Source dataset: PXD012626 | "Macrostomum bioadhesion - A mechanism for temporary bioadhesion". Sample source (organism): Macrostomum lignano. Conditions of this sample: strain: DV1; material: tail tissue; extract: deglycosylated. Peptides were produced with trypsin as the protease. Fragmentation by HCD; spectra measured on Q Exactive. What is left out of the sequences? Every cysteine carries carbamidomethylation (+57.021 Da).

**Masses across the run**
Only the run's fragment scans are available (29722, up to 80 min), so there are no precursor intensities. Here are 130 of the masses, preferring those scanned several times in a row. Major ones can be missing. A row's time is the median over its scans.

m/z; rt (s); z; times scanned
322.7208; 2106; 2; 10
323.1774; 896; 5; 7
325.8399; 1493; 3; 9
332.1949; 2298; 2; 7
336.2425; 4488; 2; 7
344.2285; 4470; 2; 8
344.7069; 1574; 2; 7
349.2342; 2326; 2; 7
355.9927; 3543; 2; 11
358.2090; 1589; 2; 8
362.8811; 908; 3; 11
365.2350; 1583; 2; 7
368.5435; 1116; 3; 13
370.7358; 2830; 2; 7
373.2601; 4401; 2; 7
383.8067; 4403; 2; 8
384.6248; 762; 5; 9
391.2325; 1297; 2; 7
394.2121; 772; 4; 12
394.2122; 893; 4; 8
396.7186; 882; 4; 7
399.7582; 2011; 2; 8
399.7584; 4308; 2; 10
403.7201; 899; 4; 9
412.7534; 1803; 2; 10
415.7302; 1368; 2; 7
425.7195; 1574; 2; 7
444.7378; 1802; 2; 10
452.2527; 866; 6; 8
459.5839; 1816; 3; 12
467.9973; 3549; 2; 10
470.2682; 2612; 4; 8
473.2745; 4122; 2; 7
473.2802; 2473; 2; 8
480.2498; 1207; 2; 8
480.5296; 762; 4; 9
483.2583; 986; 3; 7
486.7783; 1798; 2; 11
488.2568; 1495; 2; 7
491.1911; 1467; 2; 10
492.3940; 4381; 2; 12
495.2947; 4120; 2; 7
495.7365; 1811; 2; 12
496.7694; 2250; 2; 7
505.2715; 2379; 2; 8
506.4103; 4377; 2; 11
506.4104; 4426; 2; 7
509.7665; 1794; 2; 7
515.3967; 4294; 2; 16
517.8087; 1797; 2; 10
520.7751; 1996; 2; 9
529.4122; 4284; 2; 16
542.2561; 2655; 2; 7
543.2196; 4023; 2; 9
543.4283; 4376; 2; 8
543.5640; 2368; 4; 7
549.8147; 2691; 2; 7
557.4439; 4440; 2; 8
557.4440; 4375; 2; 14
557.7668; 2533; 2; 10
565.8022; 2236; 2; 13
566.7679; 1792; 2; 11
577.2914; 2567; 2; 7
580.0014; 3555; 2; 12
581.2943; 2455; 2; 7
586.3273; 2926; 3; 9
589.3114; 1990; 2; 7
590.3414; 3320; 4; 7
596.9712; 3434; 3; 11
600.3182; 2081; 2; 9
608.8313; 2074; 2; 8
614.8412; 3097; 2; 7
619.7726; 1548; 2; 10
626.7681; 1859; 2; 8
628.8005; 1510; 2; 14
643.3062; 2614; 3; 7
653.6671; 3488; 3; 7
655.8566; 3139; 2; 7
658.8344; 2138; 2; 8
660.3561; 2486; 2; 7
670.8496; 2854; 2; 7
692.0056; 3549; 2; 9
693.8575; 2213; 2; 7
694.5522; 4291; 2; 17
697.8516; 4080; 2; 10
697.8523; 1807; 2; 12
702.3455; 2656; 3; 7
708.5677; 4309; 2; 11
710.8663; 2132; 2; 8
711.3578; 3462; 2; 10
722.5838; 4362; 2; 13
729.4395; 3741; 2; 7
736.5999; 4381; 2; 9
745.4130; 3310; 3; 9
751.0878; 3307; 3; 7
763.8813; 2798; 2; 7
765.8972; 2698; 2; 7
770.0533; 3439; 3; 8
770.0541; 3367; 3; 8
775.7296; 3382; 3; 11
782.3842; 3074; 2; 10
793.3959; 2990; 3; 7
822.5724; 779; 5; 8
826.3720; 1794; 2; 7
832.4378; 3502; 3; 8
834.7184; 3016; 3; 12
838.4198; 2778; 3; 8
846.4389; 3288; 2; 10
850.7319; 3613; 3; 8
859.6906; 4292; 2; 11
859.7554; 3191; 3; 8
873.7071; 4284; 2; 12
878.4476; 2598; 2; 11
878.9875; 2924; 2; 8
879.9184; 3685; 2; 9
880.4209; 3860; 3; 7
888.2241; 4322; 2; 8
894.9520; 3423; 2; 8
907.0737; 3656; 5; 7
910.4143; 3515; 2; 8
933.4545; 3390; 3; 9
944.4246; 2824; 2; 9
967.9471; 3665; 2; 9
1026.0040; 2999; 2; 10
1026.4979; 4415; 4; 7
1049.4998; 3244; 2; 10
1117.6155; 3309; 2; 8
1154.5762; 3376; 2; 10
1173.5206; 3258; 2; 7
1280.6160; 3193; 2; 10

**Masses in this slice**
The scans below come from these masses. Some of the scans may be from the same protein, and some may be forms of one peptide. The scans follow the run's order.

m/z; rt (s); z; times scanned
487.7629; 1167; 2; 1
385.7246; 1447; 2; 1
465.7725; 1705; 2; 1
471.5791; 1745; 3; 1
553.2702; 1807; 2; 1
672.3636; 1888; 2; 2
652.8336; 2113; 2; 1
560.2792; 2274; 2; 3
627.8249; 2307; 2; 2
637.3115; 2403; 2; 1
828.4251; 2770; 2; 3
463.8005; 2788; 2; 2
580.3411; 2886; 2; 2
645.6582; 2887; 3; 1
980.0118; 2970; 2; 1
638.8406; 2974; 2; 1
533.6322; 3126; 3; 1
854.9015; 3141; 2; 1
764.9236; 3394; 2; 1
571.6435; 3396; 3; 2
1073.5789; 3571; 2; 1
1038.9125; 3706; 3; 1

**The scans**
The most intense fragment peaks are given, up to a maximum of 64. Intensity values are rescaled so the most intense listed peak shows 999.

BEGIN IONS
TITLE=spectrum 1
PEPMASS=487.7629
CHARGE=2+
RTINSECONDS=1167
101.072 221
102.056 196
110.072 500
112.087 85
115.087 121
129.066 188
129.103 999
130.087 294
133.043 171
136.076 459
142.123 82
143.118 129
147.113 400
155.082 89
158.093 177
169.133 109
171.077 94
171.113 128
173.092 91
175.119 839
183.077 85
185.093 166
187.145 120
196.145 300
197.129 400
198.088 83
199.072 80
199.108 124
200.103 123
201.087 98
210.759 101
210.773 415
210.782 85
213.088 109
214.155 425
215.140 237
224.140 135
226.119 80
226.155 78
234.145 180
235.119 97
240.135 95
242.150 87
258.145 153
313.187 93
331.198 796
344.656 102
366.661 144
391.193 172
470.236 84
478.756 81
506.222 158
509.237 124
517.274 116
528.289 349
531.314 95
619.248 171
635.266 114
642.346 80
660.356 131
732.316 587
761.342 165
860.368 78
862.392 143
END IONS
Plausible peptides:
* QSVETVPSK (prob. 95%)
From: BIG2 domain-containing protein (A0A1I8IZX4)
Matched peaks:
101.072  a1+
102.056  imm(E)
129.103  y1-H2O+
130.087  y1-NH3+
147.113  y1+
198.088  b2-H2O+
199.072  b2-NH3+
234.145  y2+
313.187  y3-H2O+
331.198  y3+
478.756  prec-H2O++
531.314  y5+
642.346  y6-H2O+
660.356  y6+

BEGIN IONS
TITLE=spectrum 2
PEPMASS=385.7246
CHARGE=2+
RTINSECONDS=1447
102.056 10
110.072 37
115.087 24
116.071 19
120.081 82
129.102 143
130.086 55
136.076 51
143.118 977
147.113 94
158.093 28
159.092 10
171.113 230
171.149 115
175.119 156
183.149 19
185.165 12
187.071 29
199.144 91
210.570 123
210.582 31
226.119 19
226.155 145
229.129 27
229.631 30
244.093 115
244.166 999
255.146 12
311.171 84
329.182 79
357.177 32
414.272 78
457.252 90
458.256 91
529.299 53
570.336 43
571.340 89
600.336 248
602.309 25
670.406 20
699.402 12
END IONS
Plausible peptides:
* AVADGIPK (prob. 99%)
From: methylmalonyl-CoA mutase (A0A1I8GLJ5)
Matched peaks:
129.102  y1-H2O+
130.086  y1-NH3+
143.118  a2+
147.113  y1+
171.113  b2+
187.071  internal AD
226.155  y2-H2O+
244.093  internal ADG
244.166  y2+
329.182  a4+
357.177  b4+
414.272  y4+
529.299  y5+
600.336  y6+
699.402  y7+

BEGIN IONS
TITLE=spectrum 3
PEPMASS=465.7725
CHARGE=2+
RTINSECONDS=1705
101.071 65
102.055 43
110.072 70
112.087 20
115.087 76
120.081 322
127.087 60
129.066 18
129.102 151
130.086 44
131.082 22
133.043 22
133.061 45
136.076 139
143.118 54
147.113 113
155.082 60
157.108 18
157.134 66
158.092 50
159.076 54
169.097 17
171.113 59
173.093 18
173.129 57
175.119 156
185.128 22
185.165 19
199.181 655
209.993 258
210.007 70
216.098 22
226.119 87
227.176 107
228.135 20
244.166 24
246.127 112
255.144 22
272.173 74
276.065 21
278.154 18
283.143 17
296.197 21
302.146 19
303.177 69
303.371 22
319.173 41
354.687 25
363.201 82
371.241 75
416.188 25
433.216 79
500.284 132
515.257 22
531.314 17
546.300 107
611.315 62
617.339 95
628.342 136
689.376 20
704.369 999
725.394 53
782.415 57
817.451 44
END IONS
Plausible peptides:
* LISALNSGR (prob. 99%)
From: SERPIN domain-containing protein (A0A1I8II31)
Matched peaks:
112.087  imm(R-NH3)
131.082  internal SA-CO
157.108  y1-H2O+
157.134  internal AL-CO
158.092  y1-NH3+
159.076  internal SA
175.119  y1+
185.128  internal AL
199.181  a2+
227.176  b2+
228.135  internal LN
296.197  b3-H2O+
302.146  y3-NH3+
319.173  y3+
416.188  y4-NH3+
433.216  y4+
546.300  y5+
617.339  y6+
704.369  y7+
817.451  y8+

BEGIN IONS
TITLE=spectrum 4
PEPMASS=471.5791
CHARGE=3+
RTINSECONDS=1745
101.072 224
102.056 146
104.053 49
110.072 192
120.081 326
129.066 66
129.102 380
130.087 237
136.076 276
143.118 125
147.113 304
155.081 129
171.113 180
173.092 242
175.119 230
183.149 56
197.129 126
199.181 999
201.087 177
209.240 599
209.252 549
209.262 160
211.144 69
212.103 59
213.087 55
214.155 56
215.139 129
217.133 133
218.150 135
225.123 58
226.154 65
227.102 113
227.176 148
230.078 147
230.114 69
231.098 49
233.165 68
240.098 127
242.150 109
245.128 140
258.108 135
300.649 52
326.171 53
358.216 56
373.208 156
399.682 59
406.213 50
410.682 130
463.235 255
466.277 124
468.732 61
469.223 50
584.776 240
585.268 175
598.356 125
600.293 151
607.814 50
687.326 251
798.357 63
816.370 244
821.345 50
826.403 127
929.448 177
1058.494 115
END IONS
Plausible peptides:
* LIQEIESHGGMAK (prob. 99%)
From: methylmalonyl-CoA mutase (A0A1I8GLJ5)
Matched peaks:
101.072  imm(Q)
102.056  imm(E)
104.053  imm(M)
110.072  imm(H)
129.102  y1-H2O+
130.087  y1-NH3+
147.113  y1+
199.181  a2+
218.150  y2+
227.176  b2+
300.649  y6++
399.682  y8-H2O++
406.213  y4+
463.235  y5+
584.776  y11-H2O++
585.268  y11-NH3++
600.293  y6+
687.326  y7+
798.357  y8-H2O+
816.370  y8+
929.448  y9+
1058.494  y10+

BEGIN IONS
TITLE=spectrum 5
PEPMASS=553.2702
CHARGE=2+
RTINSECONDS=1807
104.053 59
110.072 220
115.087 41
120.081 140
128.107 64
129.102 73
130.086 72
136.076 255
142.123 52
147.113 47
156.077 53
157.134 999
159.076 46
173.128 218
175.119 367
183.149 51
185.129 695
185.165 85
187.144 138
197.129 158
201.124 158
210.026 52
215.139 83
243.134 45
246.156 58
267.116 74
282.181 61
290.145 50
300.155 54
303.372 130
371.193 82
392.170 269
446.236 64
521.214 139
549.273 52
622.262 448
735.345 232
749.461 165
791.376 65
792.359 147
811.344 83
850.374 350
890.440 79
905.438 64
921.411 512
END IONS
Plausible peptides:
* ALADITEGCR (prob. 99%)
From: methylmalonyl-CoA mutase (A0A1I8GLJ5)
Matched peaks:
157.134  a2+
175.119  y1+
185.129  b2+
187.144  internal IT-CO
197.129  internal IT-H2O
215.139  internal IT
300.155  internal LAD
371.193  b4+
392.170  y3+
521.214  y4+
622.262  y5+
735.345  y6+
850.374  y7+
921.411  y8+

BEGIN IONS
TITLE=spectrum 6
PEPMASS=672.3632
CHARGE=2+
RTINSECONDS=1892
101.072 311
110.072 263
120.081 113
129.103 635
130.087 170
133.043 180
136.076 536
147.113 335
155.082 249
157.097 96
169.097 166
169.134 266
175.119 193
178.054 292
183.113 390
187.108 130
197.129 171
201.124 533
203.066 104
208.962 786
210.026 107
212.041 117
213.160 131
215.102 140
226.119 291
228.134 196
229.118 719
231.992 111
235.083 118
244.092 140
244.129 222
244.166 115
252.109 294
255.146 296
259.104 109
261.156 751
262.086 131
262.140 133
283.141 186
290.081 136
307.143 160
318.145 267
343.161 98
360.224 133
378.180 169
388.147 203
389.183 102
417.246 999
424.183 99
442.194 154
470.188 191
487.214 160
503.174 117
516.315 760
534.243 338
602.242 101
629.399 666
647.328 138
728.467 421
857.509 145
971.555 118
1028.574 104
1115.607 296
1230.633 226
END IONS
Plausible peptides:
* IDSGNEVIVGVNK (prob. 99%)
From: methylmalonyl-CoA mutase (A0A1I8GLJ5)
Matched peaks:
129.103  y1-H2O+
130.087  y1-NH3+
147.113  y1+
157.097  internal VG
201.124  a2+
203.066  internal DS
213.160  internal VI
229.118  b2+
244.092  internal NE
244.129  y2-NH3+
259.104  internal SGN
261.156  y2+
343.161  internal NEV
360.224  y3+
388.147  internal SGNE
417.246  y4+
470.188  b5-NH3+
487.214  b5+
516.315  y5+
629.399  y6+
728.467  y7+
857.509  y8+
971.555  y9+
1028.574  y10+
1115.607  y11+
1230.633  y12+

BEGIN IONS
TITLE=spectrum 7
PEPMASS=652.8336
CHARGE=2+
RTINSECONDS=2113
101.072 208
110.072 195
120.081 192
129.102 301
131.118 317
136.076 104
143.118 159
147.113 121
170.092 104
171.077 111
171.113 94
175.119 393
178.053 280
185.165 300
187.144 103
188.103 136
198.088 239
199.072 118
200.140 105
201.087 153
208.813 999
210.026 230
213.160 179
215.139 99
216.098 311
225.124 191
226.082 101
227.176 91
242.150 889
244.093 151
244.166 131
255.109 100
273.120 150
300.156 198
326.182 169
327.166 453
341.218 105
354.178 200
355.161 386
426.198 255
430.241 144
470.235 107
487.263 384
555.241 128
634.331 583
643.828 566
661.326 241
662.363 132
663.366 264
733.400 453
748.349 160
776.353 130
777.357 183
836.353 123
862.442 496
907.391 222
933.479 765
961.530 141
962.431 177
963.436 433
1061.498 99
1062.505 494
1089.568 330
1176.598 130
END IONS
Plausible peptides:
* QSGVAEVFGPGTR (prob. 99%)
From: methylmalonyl-CoA mutase (A0A1I8GLJ5)
Matched peaks:
101.072  a1+
120.081  imm(F)
143.118  internal VA-CO
171.113  internal VA
175.119  y1+
188.103  a2+
198.088  b2-H2O+
199.072  b2-NH3+
201.087  internal AE
216.098  b2+
255.109  b3-H2O+
273.120  b3+
300.156  internal VAE
354.178  b4-H2O+
355.161  b4-NH3+
426.198  b5-NH3+
430.241  y4+
470.235  y5-NH3+
487.263  y5+
555.241  b6-NH3+
634.331  y6+
643.828  prec-H2O++
733.400  y7+
862.442  y8+
933.479  y9+
1089.568  y11+
1176.598  y12+

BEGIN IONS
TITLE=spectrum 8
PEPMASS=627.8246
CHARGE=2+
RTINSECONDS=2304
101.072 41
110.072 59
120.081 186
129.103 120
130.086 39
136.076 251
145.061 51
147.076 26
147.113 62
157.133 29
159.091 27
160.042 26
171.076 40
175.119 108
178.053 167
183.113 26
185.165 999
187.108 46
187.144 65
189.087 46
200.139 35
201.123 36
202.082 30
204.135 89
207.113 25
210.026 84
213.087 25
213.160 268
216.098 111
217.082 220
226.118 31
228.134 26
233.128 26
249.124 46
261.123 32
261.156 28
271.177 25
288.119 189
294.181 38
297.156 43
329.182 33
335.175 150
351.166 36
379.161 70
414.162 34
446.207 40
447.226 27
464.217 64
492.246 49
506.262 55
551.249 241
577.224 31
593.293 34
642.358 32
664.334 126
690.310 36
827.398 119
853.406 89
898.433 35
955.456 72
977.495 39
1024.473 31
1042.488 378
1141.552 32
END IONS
Plausible peptides:
* LVSGAYLSEMGK (prob. 99%)
From: methylmalonyl-CoA mutase (A0A1I8GLJ5)
Matched peaks:
129.103  y1-H2O+
130.086  y1-NH3+
136.076  imm(Y)
145.061  internal SG
147.113  y1+
183.113  internal LS-H2O
185.165  a2+
187.108  y2-NH3+
189.087  internal SE-CO
201.123  internal LS
204.135  y2+
213.160  b2+
216.098  internal SGA
217.082  internal SE
335.175  y3+
379.161  internal SGAY
446.207  y4-H2O+
464.217  y4+
551.249  y5+
664.334  y6+
827.398  y7+
898.433  y8+
955.456  y9+
1024.473  y10-H2O+
1042.488  y10+
1141.552  y11+

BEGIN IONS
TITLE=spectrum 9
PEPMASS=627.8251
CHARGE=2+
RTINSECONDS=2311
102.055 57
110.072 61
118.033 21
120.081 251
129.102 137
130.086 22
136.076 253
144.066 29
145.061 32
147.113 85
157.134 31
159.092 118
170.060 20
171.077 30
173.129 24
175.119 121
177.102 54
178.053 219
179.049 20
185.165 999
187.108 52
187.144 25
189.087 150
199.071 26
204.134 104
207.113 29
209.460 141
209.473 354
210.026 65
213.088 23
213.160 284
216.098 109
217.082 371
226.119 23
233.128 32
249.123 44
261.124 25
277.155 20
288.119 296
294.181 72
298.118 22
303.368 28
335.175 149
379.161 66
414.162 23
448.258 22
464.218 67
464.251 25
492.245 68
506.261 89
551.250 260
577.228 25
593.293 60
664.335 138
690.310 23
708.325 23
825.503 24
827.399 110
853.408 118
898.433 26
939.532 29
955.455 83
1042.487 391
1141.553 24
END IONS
The same precursor as scan 8 and at about the same time. Shared peaks include scan 8's y4+, y5+, y6+, y7+, y8+, y9+, y10+ and y11+.
Plausible peptides:
* LVSGAYLSEMGK (prob. 99%)
From: methylmalonyl-CoA mutase (A0A1I8GLJ5)
Matched peaks:
102.055  imm(E)
129.102  y1-H2O+
130.086  y1-NH3+
136.076  imm(Y)
145.061  internal SG
147.113  y1+
185.165  a2+
187.108  y2-NH3+
189.087  internal SE-CO
199.071  internal SE-H2O
204.134  y2+
213.160  b2+
216.098  internal SGA
217.082  internal SE
277.155  internal YL
335.175  y3+
379.161  internal SGAY
464.218  y4+
551.250  y5+
664.335  y6+
827.399  y7+
898.433  y8+
955.455  y9+
1042.487  y10+
1141.553  y11+

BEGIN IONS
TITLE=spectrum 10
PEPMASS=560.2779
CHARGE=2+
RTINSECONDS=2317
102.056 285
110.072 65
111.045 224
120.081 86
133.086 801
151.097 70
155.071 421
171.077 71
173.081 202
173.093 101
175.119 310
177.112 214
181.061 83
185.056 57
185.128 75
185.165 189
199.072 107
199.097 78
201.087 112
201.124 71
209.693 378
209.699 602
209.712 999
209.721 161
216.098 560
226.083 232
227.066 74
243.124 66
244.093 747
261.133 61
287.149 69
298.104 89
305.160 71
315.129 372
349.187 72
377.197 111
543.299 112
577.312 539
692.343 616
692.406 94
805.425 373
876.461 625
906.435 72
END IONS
Plausible peptides:
* NEALDSIMAR (prob. 99%)
From: methylmalonyl-CoA mutase (A0A1I8GLJ5)
Matched peaks:
102.056  imm(E)
173.093  internal EA-CO
175.119  y1+
185.128  internal AL
201.087  internal EA
201.124  internal SI
216.098  a2+
226.083  b2-H2O+
227.066  b2-NH3+
244.093  b2+
298.104  b3-NH3+
315.129  b3+
377.197  y3+
577.312  y5+
692.343  y6+
805.425  y7+
876.461  y8+

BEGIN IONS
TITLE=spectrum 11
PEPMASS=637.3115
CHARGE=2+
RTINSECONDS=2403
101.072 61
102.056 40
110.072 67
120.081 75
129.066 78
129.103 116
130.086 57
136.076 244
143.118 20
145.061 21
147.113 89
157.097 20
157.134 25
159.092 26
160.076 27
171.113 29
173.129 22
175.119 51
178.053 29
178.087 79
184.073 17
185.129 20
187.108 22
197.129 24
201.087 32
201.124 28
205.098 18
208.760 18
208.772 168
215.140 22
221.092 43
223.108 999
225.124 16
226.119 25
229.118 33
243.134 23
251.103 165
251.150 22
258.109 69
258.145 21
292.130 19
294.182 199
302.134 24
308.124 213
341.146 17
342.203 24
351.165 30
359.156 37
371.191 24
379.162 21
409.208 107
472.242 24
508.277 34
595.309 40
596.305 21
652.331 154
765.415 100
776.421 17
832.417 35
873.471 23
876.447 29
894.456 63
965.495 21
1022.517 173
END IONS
Plausible peptides:
* SYGAELGSVDFK as its M+1 isotope (prob. 99%)
From: SERPIN domain-containing protein (A0A1I8II31)
Matched peaks:
101.072  internal GA-CO
102.056  imm(E)
120.081  imm(F)
129.066  internal GA
129.103  y1-H2O+
130.086  y1-NH3+
136.076  imm(Y)
143.118  internal LG-CO
145.061  internal GS
147.113  y1+
171.113  internal LG
187.108  internal SV
201.087  internal AE
215.140  internal EL-CO
221.092  internal YG
223.108  a2+
225.124  internal EL-H2O
243.134  internal EL
251.103  b2+
258.109  internal GAE
258.145  internal LGS
292.130  internal YGA
294.182  y2+
302.134  internal SVD
308.124  b3+
351.165  a4+
359.156  internal GSVD
371.191  internal GAEL
379.162  b4+
409.208  y3+
508.277  y4+
595.309  y5+
652.331  y6+
765.415  y7+
876.447  y8-H2O+
894.456  y8+
965.495  y9+
1022.517  y10+

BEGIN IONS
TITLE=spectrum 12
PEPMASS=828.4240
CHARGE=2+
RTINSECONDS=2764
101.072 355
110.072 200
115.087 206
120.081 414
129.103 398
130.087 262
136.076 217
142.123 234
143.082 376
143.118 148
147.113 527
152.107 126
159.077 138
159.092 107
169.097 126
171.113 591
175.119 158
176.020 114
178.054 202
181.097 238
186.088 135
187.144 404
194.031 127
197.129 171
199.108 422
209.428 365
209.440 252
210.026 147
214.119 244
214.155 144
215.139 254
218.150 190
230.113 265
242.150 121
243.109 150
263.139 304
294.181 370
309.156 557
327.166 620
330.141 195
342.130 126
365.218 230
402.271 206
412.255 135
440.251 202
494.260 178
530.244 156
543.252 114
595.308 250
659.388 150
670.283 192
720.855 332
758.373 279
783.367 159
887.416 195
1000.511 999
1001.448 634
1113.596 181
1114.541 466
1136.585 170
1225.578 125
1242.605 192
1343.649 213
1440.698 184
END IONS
Plausible peptides:
* AAASGGQLPEDWAALAK (prob. 98%)
From: methylmalonyl-CoA mutase (A0A1I8GLJ5)
Matched peaks:
101.072  imm(Q)
115.087  a2+
129.103  y1-H2O+
130.087  y1-NH3+
143.082  b2+
147.113  y1+
159.092  imm(W)
214.119  b3+
218.150  y2+
230.113  internal AAS
243.109  internal GGQ
330.141  internal SGGQ
342.130  internal PED
402.271  y4+
543.252  b7+
659.388  y6+
670.283  internal PEDWAA
1000.511  y9+
1113.596  y10+
Probably co-isolated: LTPTQINEYTEAFK, 2+, precursor 827.92. Ions: b2+ 215.139, y2+ 294.181, y3+ 365.218, y4+ 494.260, y5+ 595.308, y6+ 758.373, y7+ 887.416, y9+ 1114.541, y10+ 1242.605, y11+ 1343.649, y12+ 1440.698

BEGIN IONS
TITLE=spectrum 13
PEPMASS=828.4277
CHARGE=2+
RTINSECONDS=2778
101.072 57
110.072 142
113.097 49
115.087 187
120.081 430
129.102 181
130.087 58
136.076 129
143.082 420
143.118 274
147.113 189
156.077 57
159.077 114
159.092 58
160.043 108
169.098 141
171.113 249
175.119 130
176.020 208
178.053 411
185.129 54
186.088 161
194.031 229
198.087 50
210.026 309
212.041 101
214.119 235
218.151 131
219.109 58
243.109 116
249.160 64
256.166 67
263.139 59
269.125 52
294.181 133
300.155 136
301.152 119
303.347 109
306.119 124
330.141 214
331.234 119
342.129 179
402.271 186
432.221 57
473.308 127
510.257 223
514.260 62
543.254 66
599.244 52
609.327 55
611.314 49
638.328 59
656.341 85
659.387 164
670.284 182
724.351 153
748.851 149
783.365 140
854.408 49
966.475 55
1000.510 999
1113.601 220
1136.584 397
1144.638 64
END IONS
The same precursor as scan 12 and at about the same time. The peaks in common include that scan's b3+, b7+, y1+, y2+, y4+, y6+, y9+ and y10+.
Plausible peptides:
* AAASGGQLPEDWAALAK (prob. 99%)
From: methylmalonyl-CoA mutase (A0A1I8GLJ5)
Matched peaks:
101.072  imm(Q)
115.087  a2+
129.102  y1-H2O+
130.087  y1-NH3+
143.082  b2+
147.113  y1+
159.092  imm(W)
214.119  b3+
218.151  y2+
243.109  internal GGQ
256.166  internal AAL
301.152  b4+
330.141  internal SGGQ
331.234  y3+
342.129  internal PED
402.271  y4+
473.308  y5+
543.254  b7+
599.244  internal PEDWA
638.328  b8-H2O+
656.341  b8+
659.387  y6+
670.284  internal PEDWAA
1000.510  y9+
1113.601  y10+

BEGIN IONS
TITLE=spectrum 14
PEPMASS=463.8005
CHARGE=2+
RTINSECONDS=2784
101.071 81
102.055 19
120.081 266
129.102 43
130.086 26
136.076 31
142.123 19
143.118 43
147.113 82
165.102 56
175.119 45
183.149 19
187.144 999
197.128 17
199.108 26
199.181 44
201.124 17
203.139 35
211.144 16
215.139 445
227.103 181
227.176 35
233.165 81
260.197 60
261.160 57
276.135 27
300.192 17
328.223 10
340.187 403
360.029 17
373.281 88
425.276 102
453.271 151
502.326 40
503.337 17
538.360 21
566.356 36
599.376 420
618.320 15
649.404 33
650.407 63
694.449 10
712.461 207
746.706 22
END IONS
Plausible peptides:
* TLIPELIK (prob. 99%)
From: methylmalonyl-CoA mutase (A0A1I8GLJ5)
Matched peaks:
102.055  imm(E)
129.102  y1-H2O+
130.086  y1-NH3+
147.113  y1+
183.149  internal IP-CO
187.144  a2+
197.128  b2-H2O+
199.108  internal PE-CO
199.181  internal LI-CO
211.144  internal IP
215.139  b2+
227.103  internal PE
227.176  internal LI
260.197  y2+
300.192  y5++
328.223  b3+
340.187  internal IPE
373.281  y3+
425.276  b4+
453.271  internal LIPE
502.326  y4+
599.376  y5+
694.449  y6-H2O+
712.461  y6+

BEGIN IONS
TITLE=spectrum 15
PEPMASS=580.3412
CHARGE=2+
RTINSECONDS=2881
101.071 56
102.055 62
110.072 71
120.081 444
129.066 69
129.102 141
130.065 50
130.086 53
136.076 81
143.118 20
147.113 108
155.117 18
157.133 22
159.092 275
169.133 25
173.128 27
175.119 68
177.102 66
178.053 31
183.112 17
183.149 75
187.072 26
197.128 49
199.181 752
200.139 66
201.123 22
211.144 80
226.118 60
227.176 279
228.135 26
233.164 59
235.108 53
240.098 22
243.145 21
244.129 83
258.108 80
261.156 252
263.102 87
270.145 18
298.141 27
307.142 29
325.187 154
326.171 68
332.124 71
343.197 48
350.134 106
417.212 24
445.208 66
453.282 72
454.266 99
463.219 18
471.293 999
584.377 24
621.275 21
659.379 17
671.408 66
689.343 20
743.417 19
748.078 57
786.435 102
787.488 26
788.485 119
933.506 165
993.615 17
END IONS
Plausible peptides:
* ILFDSIPLNK (prob. 99%)
From: methylmalonyl-CoA mutase (A0A1I8GLJ5)
Matched peaks:
120.081  imm(F)
129.102  y1-H2O+
130.086  y1-NH3+
147.113  y1+
173.128  internal SI-CO
183.112  internal SI-H2O
183.149  internal IP-CO
199.181  a2+
200.139  internal LN-CO
201.123  internal SI
211.144  internal IP
227.176  b2+
228.135  internal LN
235.108  internal FD-CO
243.145  y2-H2O+
244.129  y2-NH3+
261.156  y2+
263.102  internal FD
325.187  internal PLN
332.124  internal FDS-H2O
350.134  internal FDS
453.282  y4-H2O+
454.266  y4-NH3+
463.219  internal LFDS
471.293  y4+
584.377  y5+
671.408  y6+
786.435  b7+
933.506  y8+

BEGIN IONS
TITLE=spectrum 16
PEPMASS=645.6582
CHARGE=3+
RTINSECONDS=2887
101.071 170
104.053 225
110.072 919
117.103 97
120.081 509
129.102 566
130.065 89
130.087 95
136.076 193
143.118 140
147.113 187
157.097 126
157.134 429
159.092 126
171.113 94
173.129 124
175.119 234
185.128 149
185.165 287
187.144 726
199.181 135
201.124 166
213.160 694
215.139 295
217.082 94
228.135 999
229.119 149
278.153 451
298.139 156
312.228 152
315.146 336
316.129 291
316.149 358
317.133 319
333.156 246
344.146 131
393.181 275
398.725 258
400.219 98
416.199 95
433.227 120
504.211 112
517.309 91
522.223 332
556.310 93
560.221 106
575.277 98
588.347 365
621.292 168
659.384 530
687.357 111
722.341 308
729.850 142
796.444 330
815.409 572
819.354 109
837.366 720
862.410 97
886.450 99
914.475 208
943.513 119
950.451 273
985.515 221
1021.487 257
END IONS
Plausible peptides:
* VKGDVGMAGVAIDTVEDMK (prob. 99%)
From: methylmalonyl-CoA mutase (A0A1I8GLJ5)
Matched peaks:
104.053  imm(M)
129.102  y1-H2O+
130.087  y1-NH3+
147.113  y1+
228.135  internal AGV
278.153  y2+
298.139  internal DTV-H2O
316.149  internal DTV
344.146  internal VED
393.181  y3+
400.219  b4+
504.211  y4-H2O+
522.223  y4+
556.310  b6+
621.292  y5+
687.357  b7+
722.341  y6+
815.409  b9+
819.354  y7-H2O+
837.366  y7+
914.475  b10+
950.451  y8+
985.515  b11+
1021.487  y9+

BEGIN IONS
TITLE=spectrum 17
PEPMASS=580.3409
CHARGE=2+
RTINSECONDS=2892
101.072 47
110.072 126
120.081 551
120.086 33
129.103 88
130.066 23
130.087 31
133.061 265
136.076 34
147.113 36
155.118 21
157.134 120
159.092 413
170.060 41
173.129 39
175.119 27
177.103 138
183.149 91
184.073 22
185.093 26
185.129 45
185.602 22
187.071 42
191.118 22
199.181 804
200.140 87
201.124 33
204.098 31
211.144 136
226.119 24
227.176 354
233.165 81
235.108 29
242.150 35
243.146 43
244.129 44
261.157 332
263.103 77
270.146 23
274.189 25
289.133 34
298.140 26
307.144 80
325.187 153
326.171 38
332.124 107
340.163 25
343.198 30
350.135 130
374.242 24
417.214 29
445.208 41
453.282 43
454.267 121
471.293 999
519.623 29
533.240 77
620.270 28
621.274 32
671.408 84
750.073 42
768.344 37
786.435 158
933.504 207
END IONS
The same precursor as scan 15 and at about the same time. The peaks in common include scan 15's b2+, b7+, y1+, y2+, y4+, y6+ and y8+.
Plausible peptides:
* ILFDSIPLNK (prob. 99%)
From: methylmalonyl-CoA mutase (A0A1I8GLJ5)
Matched peaks:
120.081  imm(F)
129.103  y1-H2O+
130.087  y1-NH3+
147.113  y1+
173.129  internal SI-CO
183.149  internal IP-CO
199.181  a2+
201.124  internal SI
211.144  internal IP
227.176  b2+
235.108  internal FD-CO
243.146  y2-H2O+
244.129  y2-NH3+
261.157  y2+
263.103  internal FD
325.187  internal PLN
332.124  internal FDS-H2O
350.135  internal FDS
374.242  b3+
453.282  y4-H2O+
454.267  y4-NH3+
471.293  y4+
671.408  y6+
786.435  b7+
933.504  y8+

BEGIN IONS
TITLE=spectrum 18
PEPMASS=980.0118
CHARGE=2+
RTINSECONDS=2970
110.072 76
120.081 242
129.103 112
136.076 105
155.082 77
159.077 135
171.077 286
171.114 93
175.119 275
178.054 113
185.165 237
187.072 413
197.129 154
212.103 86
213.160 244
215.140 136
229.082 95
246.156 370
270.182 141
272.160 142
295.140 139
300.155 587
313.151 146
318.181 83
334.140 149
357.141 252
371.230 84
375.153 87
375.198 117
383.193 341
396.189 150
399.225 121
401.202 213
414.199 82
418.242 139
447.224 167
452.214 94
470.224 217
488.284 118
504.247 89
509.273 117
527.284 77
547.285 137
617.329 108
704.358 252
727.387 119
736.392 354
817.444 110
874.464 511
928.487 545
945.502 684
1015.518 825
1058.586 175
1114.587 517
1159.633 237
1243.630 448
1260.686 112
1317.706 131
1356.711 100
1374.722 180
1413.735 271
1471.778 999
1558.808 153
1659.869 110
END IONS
Plausible peptides:
* DAITSPGGTTIAGLSELEAR (prob. 90%)
From: Pyrroline-5-carboxylate reductase (BOX15_Mlig009245g2, A0A267G0C1)
Matched peaks:
155.082  internal PG
159.077  a2+
171.114  internal GL
175.119  y1+
187.072  b2+
197.129  internal IT-H2O
212.103  internal PGG
215.140  internal IT
246.156  y2+
272.160  a3+
300.155  b3+
313.151  internal PGGT
375.198  y3+
383.193  b4-H2O+
399.225  internal ITSP
401.202  b4+
414.199  internal PGGTT
470.224  b5-H2O+
488.284  y4+
527.284  internal PGGTTI
617.329  y5+
704.358  y6+
727.387  y15-H2O++
736.392  y15++
817.444  y7+
874.464  y8+
945.502  y9+
1058.586  y10+
1159.633  y11+
1260.686  y12+
1317.706  y13+
1356.711  y14-H2O+
1374.722  y14+
1471.778  y15+
1558.808  y16+
1659.869  y17+

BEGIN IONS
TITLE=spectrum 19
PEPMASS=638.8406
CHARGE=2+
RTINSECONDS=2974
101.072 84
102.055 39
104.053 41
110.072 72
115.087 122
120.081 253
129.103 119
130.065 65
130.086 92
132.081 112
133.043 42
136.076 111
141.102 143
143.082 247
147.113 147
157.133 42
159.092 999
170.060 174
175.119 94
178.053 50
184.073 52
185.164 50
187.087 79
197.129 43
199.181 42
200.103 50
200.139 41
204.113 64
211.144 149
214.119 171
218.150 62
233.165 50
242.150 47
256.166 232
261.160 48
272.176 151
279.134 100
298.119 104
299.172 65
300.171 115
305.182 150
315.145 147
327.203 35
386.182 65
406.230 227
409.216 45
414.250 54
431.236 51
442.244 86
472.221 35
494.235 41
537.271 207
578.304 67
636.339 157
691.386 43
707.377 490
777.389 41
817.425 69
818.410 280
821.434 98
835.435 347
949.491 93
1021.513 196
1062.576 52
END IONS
Plausible peptides:
* AALWQAVMTSAK (prob. 99%)
From: Pyrroline-5-carboxylate reductase (BOX15_Mlig009245g2, A0A267G0C1)
Matched peaks:
101.072  imm(Q)
104.053  imm(M)
115.087  a2+
129.103  y1-H2O+
130.086  y1-NH3+
143.082  b2+
147.113  y1+
159.092  imm(W)
200.103  internal QA
200.139  y2-H2O+
218.150  y2+
256.166  b3+
272.176  internal LW-CO
299.172  internal QAV
300.171  internal LW
305.182  y3+
315.145  internal WQ
386.182  internal WQA
406.230  y4+
409.216  y8-H2O++
414.250  a4+
442.244  b4+
537.271  y5+
636.339  y6+
707.377  y7+
817.425  y8-H2O+
818.410  y8-NH3+
835.435  y8+
1021.513  y9+
Probably co-isolated: VNLQELFAGQR, 2+, precursor 637.85. Ions: y1+ 175.119, b2+ 214.119, b3+ 327.203, y4+ 431.236, y5+ 578.304, y6+ 691.386

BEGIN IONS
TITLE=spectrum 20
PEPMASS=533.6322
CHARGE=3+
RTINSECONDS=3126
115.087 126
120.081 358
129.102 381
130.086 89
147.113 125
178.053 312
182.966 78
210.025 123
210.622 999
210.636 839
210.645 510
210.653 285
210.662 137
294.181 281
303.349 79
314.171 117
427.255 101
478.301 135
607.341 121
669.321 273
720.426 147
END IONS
Plausible peptides:
* AAKPEDGPLIEALFK (prob. 90%)
From: Pyrroline-5-carboxylate reductase (BOX15_Mlig009245g2, A0A267G0C1)
Matched peaks:
115.087  a2+
120.081  imm(F)
129.102  y1-H2O+
130.086  y1-NH3+
147.113  y1+
294.181  y2+
314.171  internal IEA
427.255  internal LIEA
478.301  y4+
607.341  y5+
669.321  b7+
720.426  y6+

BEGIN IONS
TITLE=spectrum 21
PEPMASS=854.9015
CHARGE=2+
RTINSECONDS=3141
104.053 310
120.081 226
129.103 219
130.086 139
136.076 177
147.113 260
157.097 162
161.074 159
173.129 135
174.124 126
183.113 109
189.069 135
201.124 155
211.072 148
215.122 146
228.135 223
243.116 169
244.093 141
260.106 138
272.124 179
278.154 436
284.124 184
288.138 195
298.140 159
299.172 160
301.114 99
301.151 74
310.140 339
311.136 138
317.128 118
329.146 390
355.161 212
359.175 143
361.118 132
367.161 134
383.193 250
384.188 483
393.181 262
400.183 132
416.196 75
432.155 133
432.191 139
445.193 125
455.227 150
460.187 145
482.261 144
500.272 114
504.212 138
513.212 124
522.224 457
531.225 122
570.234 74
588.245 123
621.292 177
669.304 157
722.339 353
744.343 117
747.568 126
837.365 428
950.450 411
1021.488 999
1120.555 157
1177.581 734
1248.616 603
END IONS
Plausible peptides:
* GDVGMAGVAIDTVEDMK as its M+1 isotope (prob. 98%)
From: methylmalonyl-CoA mutase (A0A1I8GLJ5)
Matched peaks:
104.053  imm(M)
129.103  y1-H2O+
130.086  y1-NH3+
147.113  y1+
157.097  internal VG
161.074  internal GM-CO
173.129  internal TV-CO
183.113  internal TV-H2O
189.069  internal GM
201.124  internal TV
228.135  internal AGV
260.106  internal GMA
272.124  b3+
278.154  y2+
288.138  internal VGM
299.172  internal AGVA
301.151  a4+
311.136  b4-H2O+
317.128  internal GMAG
329.146  b4+
359.175  internal VGMA
393.181  y3+
432.191  a5+
445.193  internal DTVE
460.187  b5+
504.212  y4-H2O+
513.212  b6-H2O+
522.224  y4+
531.225  b6+
570.234  b7-H2O+
588.245  b7+
621.292  y5+
669.304  b8-H2O+
722.339  y6+
837.365  y7+
950.450  y8+
1021.488  y9+
1120.555  y10+
1177.581  y11+
1248.616  y12+

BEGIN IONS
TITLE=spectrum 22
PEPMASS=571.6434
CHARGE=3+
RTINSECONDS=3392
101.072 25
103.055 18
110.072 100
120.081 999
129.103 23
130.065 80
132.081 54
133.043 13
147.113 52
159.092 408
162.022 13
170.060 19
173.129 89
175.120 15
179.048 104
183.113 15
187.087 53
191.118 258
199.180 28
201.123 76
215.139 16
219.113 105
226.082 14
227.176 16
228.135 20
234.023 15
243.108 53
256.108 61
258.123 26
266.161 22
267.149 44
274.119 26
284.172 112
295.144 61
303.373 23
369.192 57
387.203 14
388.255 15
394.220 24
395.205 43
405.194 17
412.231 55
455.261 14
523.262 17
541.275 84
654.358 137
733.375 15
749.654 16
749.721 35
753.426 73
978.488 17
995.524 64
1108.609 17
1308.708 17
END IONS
Plausible peptides:
* FAWSLLNQVIEQHK (prob. 99%)
From: SERPIN domain-containing protein (A0A1I8II31)
Matched peaks:
101.072  imm(Q)
110.072  imm(H)
120.081  imm(F)
129.103  y1-H2O+
147.113  y1+
159.092  imm(W)
173.129  internal SL-CO
183.113  internal SL-H2O
191.118  a2+
199.180  internal LL-CO
201.123  internal SL
219.113  b2+
227.176  internal LL
228.135  internal LN
243.108  internal NQ
256.108  internal WS-H2O
258.123  internal AW
266.161  y2-H2O+
267.149  y2-NH3+
274.119  internal WS
284.172  y2+
369.192  internal WSL-H2O
387.203  internal WSL
394.220  y3-H2O+
395.205  y3-NH3+
405.194  b3+
412.231  y3+
455.261  internal LNQV
523.262  y4-H2O+
541.275  y4+
654.358  y5+
753.426  y6+
995.524  y8+
1108.609  y9+

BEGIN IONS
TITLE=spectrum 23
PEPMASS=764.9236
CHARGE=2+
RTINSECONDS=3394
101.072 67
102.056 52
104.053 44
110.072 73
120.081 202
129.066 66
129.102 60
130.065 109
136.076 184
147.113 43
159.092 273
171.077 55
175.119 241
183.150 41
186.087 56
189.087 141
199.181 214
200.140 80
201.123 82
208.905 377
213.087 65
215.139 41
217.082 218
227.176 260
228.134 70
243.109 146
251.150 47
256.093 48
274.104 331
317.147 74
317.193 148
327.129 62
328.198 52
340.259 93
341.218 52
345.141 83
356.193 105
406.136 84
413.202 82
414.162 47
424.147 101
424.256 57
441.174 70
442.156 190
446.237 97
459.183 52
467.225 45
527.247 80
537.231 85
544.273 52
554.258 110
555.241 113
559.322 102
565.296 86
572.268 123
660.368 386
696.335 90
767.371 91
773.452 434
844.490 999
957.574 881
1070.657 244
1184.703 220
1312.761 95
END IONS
Plausible peptides:
* SEGANLLALTIEAAR (prob. 99%)
From: methylmalonyl-CoA mutase (A0A1I8GLJ5)
Matched peaks:
101.072  internal GA-CO
102.056  imm(E)
129.066  internal GA
175.119  y1+
186.087  internal AN
189.087  a2+
199.181  internal LL-CO
200.140  internal NL-CO
215.139  internal LT
217.082  b2+
227.176  internal LL
228.134  internal NL
243.109  internal GAN
256.093  b3-H2O+
274.104  b3+
317.147  a4+
317.193  y3+
327.129  b4-H2O+
341.218  internal NLL
345.141  b4+
356.193  internal GANL
441.174  b5-H2O+
442.156  b5-NH3+
446.237  y4+
459.183  b5+
544.273  a6+
554.258  b6-H2O+
555.241  b6-NH3+
559.322  y5+
572.268  b6+
660.368  y6+
773.452  y7+
844.490  y8+
957.574  y9+
1070.657  y10+
1184.703  y11+
1312.761  y13+

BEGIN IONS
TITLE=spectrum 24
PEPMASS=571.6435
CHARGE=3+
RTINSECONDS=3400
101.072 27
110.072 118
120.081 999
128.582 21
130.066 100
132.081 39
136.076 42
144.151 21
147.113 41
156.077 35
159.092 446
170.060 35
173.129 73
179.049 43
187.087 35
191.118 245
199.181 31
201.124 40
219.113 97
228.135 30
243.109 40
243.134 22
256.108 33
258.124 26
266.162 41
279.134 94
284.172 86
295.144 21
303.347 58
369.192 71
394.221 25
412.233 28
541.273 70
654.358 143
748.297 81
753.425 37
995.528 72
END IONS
Same precursor as scan 22 and at about the same time. The peaks in common include scan 22's b2+, y1+, y2+, y3+, y4+, y5+, y6+ and y8+.
Plausible peptides:
* FAWSLLNQVIEQHK (prob. 99%)
From: SERPIN domain-containing protein (A0A1I8II31)
Matched peaks:
101.072  imm(Q)
110.072  imm(H)
120.081  imm(F)
147.113  y1+
159.092  imm(W)
173.129  internal SL-CO
191.118  a2+
201.124  internal SL
219.113  b2+
228.135  internal LN
243.109  internal NQ
243.134  internal IE
258.124  internal AW
266.162  y2-H2O+
284.172  y2+
394.221  y3-H2O+
412.233  y3+
541.273  y4+
654.358  y5+
753.425  y6+
995.528  y8+

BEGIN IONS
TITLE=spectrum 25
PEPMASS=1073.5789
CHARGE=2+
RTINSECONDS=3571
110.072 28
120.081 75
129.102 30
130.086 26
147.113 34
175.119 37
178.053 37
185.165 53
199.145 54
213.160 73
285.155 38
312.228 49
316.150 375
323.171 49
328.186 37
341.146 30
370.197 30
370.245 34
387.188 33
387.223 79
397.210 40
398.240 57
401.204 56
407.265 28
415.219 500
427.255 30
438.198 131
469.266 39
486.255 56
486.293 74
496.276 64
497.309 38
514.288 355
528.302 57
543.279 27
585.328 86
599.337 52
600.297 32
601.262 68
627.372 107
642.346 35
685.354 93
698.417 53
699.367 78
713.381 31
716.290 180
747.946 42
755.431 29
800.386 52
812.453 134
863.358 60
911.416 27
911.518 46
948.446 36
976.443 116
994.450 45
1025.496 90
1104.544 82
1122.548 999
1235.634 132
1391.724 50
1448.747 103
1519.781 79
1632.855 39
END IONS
Plausible peptides:
* SDIVVIAGGVIPPQDYDFLK (prob. 99%)
From: methylmalonyl-CoA mutase (A0A1I8GLJ5)
Matched peaks:
120.081  imm(F)
129.102  y1-H2O+
130.086  y1-NH3+
147.113  y1+
185.165  internal IV-CO
199.145  internal VV
213.160  internal IV
285.155  internal AGGV
312.228  internal IVV
316.150  b3+
323.171  internal PPQ
328.186  internal DIV
341.146  internal PQD
387.223  a4+
397.210  b4-H2O+
407.265  y3+
415.219  b4+
427.255  internal DIVV
438.198  internal PPQD
486.293  a5+
496.276  b5-H2O+
514.288  b5+
601.262  internal PPQDY
627.372  b6+
685.354  y5+
716.290  internal PPQDYD
755.431  b8+
800.386  y6+
812.453  b9+
911.416  y7-NH3+
911.518  b10+
1025.496  y8+
1104.544  y9-H2O+
1122.548  y9+
1235.634  y10+
1391.724  y12+
1448.747  y13+
1519.781  y14+
1632.855  y15+

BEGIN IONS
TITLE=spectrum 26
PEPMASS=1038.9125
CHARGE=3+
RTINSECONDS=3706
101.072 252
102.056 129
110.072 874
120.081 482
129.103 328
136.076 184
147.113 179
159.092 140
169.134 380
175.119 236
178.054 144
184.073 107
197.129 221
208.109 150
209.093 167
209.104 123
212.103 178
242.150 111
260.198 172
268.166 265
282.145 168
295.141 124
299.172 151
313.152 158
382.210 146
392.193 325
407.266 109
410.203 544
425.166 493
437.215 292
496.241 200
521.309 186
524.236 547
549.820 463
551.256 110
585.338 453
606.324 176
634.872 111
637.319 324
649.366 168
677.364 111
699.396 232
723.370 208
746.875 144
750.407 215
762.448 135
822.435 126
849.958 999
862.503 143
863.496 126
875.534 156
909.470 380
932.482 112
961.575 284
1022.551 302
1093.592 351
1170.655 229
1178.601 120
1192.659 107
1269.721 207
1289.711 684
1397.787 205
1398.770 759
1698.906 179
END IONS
Plausible peptides:
* QPTDVLLLVHAVEPPSQPVALSVSDNFLK as its M+1 isotope (prob. 90%)
From: Usp domain-containing protein (A0A1I8JPE0)
Matched peaks:
101.072  a1+
102.056  imm(E)
110.072  imm(H)
120.081  imm(F)
129.103  y1-H2O+
147.113  y1+
169.134  internal PV-CO
197.129  internal PV
208.109  b2-H2O+
209.093  b2-NH3+
209.104  internal HA
260.198  y2+
268.166  internal PVA
282.145  internal PPS
295.141  internal PSQ-H2O
299.172  a3+
313.152  internal PSQ
407.266  y3+
410.203  internal PPSQ
425.166  b4-NH3+
437.215  internal HAVE
521.309  y4+
524.236  b5-NH3+
549.820  b10-H2O++
585.338  b11-H2O++
606.324  internal PPSQPV
634.872  b12-H2O++
637.319  b6-NH3+
699.396  b13-H2O++
723.370  y6+
750.407  b7-NH3+
822.435  y7+
849.958  y16++
862.503  b8-H2O+
863.496  b8-NH3+
909.470  y8+
961.575  b9-H2O+
1022.551  y9+
1093.592  y10+
1170.655  b11-NH3+
1192.659  y11+
1269.721  b12-NH3+
1289.711  y12+
1397.787  b13-H2O+
1398.770  b13-NH3+
1698.906  y16+

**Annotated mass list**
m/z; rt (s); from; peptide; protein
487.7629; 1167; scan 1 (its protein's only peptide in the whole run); QSVETVPSK; BIG2 domain-containing protein (A0A1I8IZX4) (rests on one peptide)
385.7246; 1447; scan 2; AVADGIPK; methylmalonyl-CoA mutase (A0A1I8GLJ5)
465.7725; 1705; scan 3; LISALNSGR; SERPIN domain-containing protein (A0A1I8II31)
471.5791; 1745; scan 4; LIQEIESHGGMAK; methylmalonyl-CoA mutase (A0A1I8GLJ5)
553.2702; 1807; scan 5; ALADITEGCR; methylmalonyl-CoA mutase (A0A1I8GLJ5)
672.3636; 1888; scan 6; IDSGNEVIVGVNK; methylmalonyl-CoA mutase (A0A1I8GLJ5)
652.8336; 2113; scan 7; QSGVAEVFGPGTR; methylmalonyl-CoA mutase (A0A1I8GLJ5)
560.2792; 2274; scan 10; NEALDSIMAR; methylmalonyl-CoA mutase (A0A1I8GLJ5)
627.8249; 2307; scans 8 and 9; LVSGAYLSEMGK; methylmalonyl-CoA mutase (A0A1I8GLJ5)
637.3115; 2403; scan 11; SYGAELGSVDFK as its M+1 isotope; SERPIN domain-containing protein (A0A1I8II31)
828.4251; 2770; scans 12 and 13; AAASGGQLPEDWAALAK; methylmalonyl-CoA mutase (A0A1I8GLJ5)
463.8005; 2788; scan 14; TLIPELIK; methylmalonyl-CoA mutase (A0A1I8GLJ5)
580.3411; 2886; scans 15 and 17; ILFDSIPLNK; methylmalonyl-CoA mutase (A0A1I8GLJ5)
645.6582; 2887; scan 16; VKGDVGMAGVAIDTVEDMK; methylmalonyl-CoA mutase (A0A1I8GLJ5)
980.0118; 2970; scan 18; DAITSPGGTTIAGLSELEAR; Pyrroline-5-carboxylate reductase (A0A267G0C1)
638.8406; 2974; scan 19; AALWQAVMTSAK; Pyrroline-5-carboxylate reductase (A0A267G0C1)
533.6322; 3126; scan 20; AAKPEDGPLIEALFK; Pyrroline-5-carboxylate reductase (A0A267G0C1)
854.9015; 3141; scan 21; GDVGMAGVAIDTVEDMK as its M+1 isotope; methylmalonyl-CoA mutase (A0A1I8GLJ5)
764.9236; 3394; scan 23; SEGANLLALTIEAAR; methylmalonyl-CoA mutase (A0A1I8GLJ5)
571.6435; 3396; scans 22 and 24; FAWSLLNQVIEQHK; SERPIN domain-containing protein (A0A1I8II31)
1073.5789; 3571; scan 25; SDIVVIAGGVIPPQDYDFLK; methylmalonyl-CoA mutase (A0A1I8GLJ5)
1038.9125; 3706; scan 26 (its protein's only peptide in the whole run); QPTDVLLLVHAVEPPSQPVALSVSDNFLK as its M+1 isotope; Usp domain-containing protein (A0A1I8JPE0) (rests on one peptide)

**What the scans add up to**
- Scans 2, 4, 5, 6, 7, 8, 9, 10, 12, 13, 14, 15, 16, 17, 21, 23 and 25: 14 peptides of methylmalonyl-CoA mutase (A0A1I8GLJ5). These scans cover residues 27-43, 148-176, 440-460, 474-486, 532-556, 581-602, 679-686 and 694-726 of its 916 residues.
- Scans 3, 11, 22 and 24: 3 peptides of SERPIN domain-containing protein (A0A1I8II31). These scans cover residues 11-24, 73-81 and 111-122 of its 782 residues.
- Scans 18, 19 and 20: 3 peptides of Pyrroline-5-carboxylate reductase (BOX15_Mlig009245g2, A0A267G0C1). These scans cover residues 136-150, 225-244 and 248-259 of its 286 residues.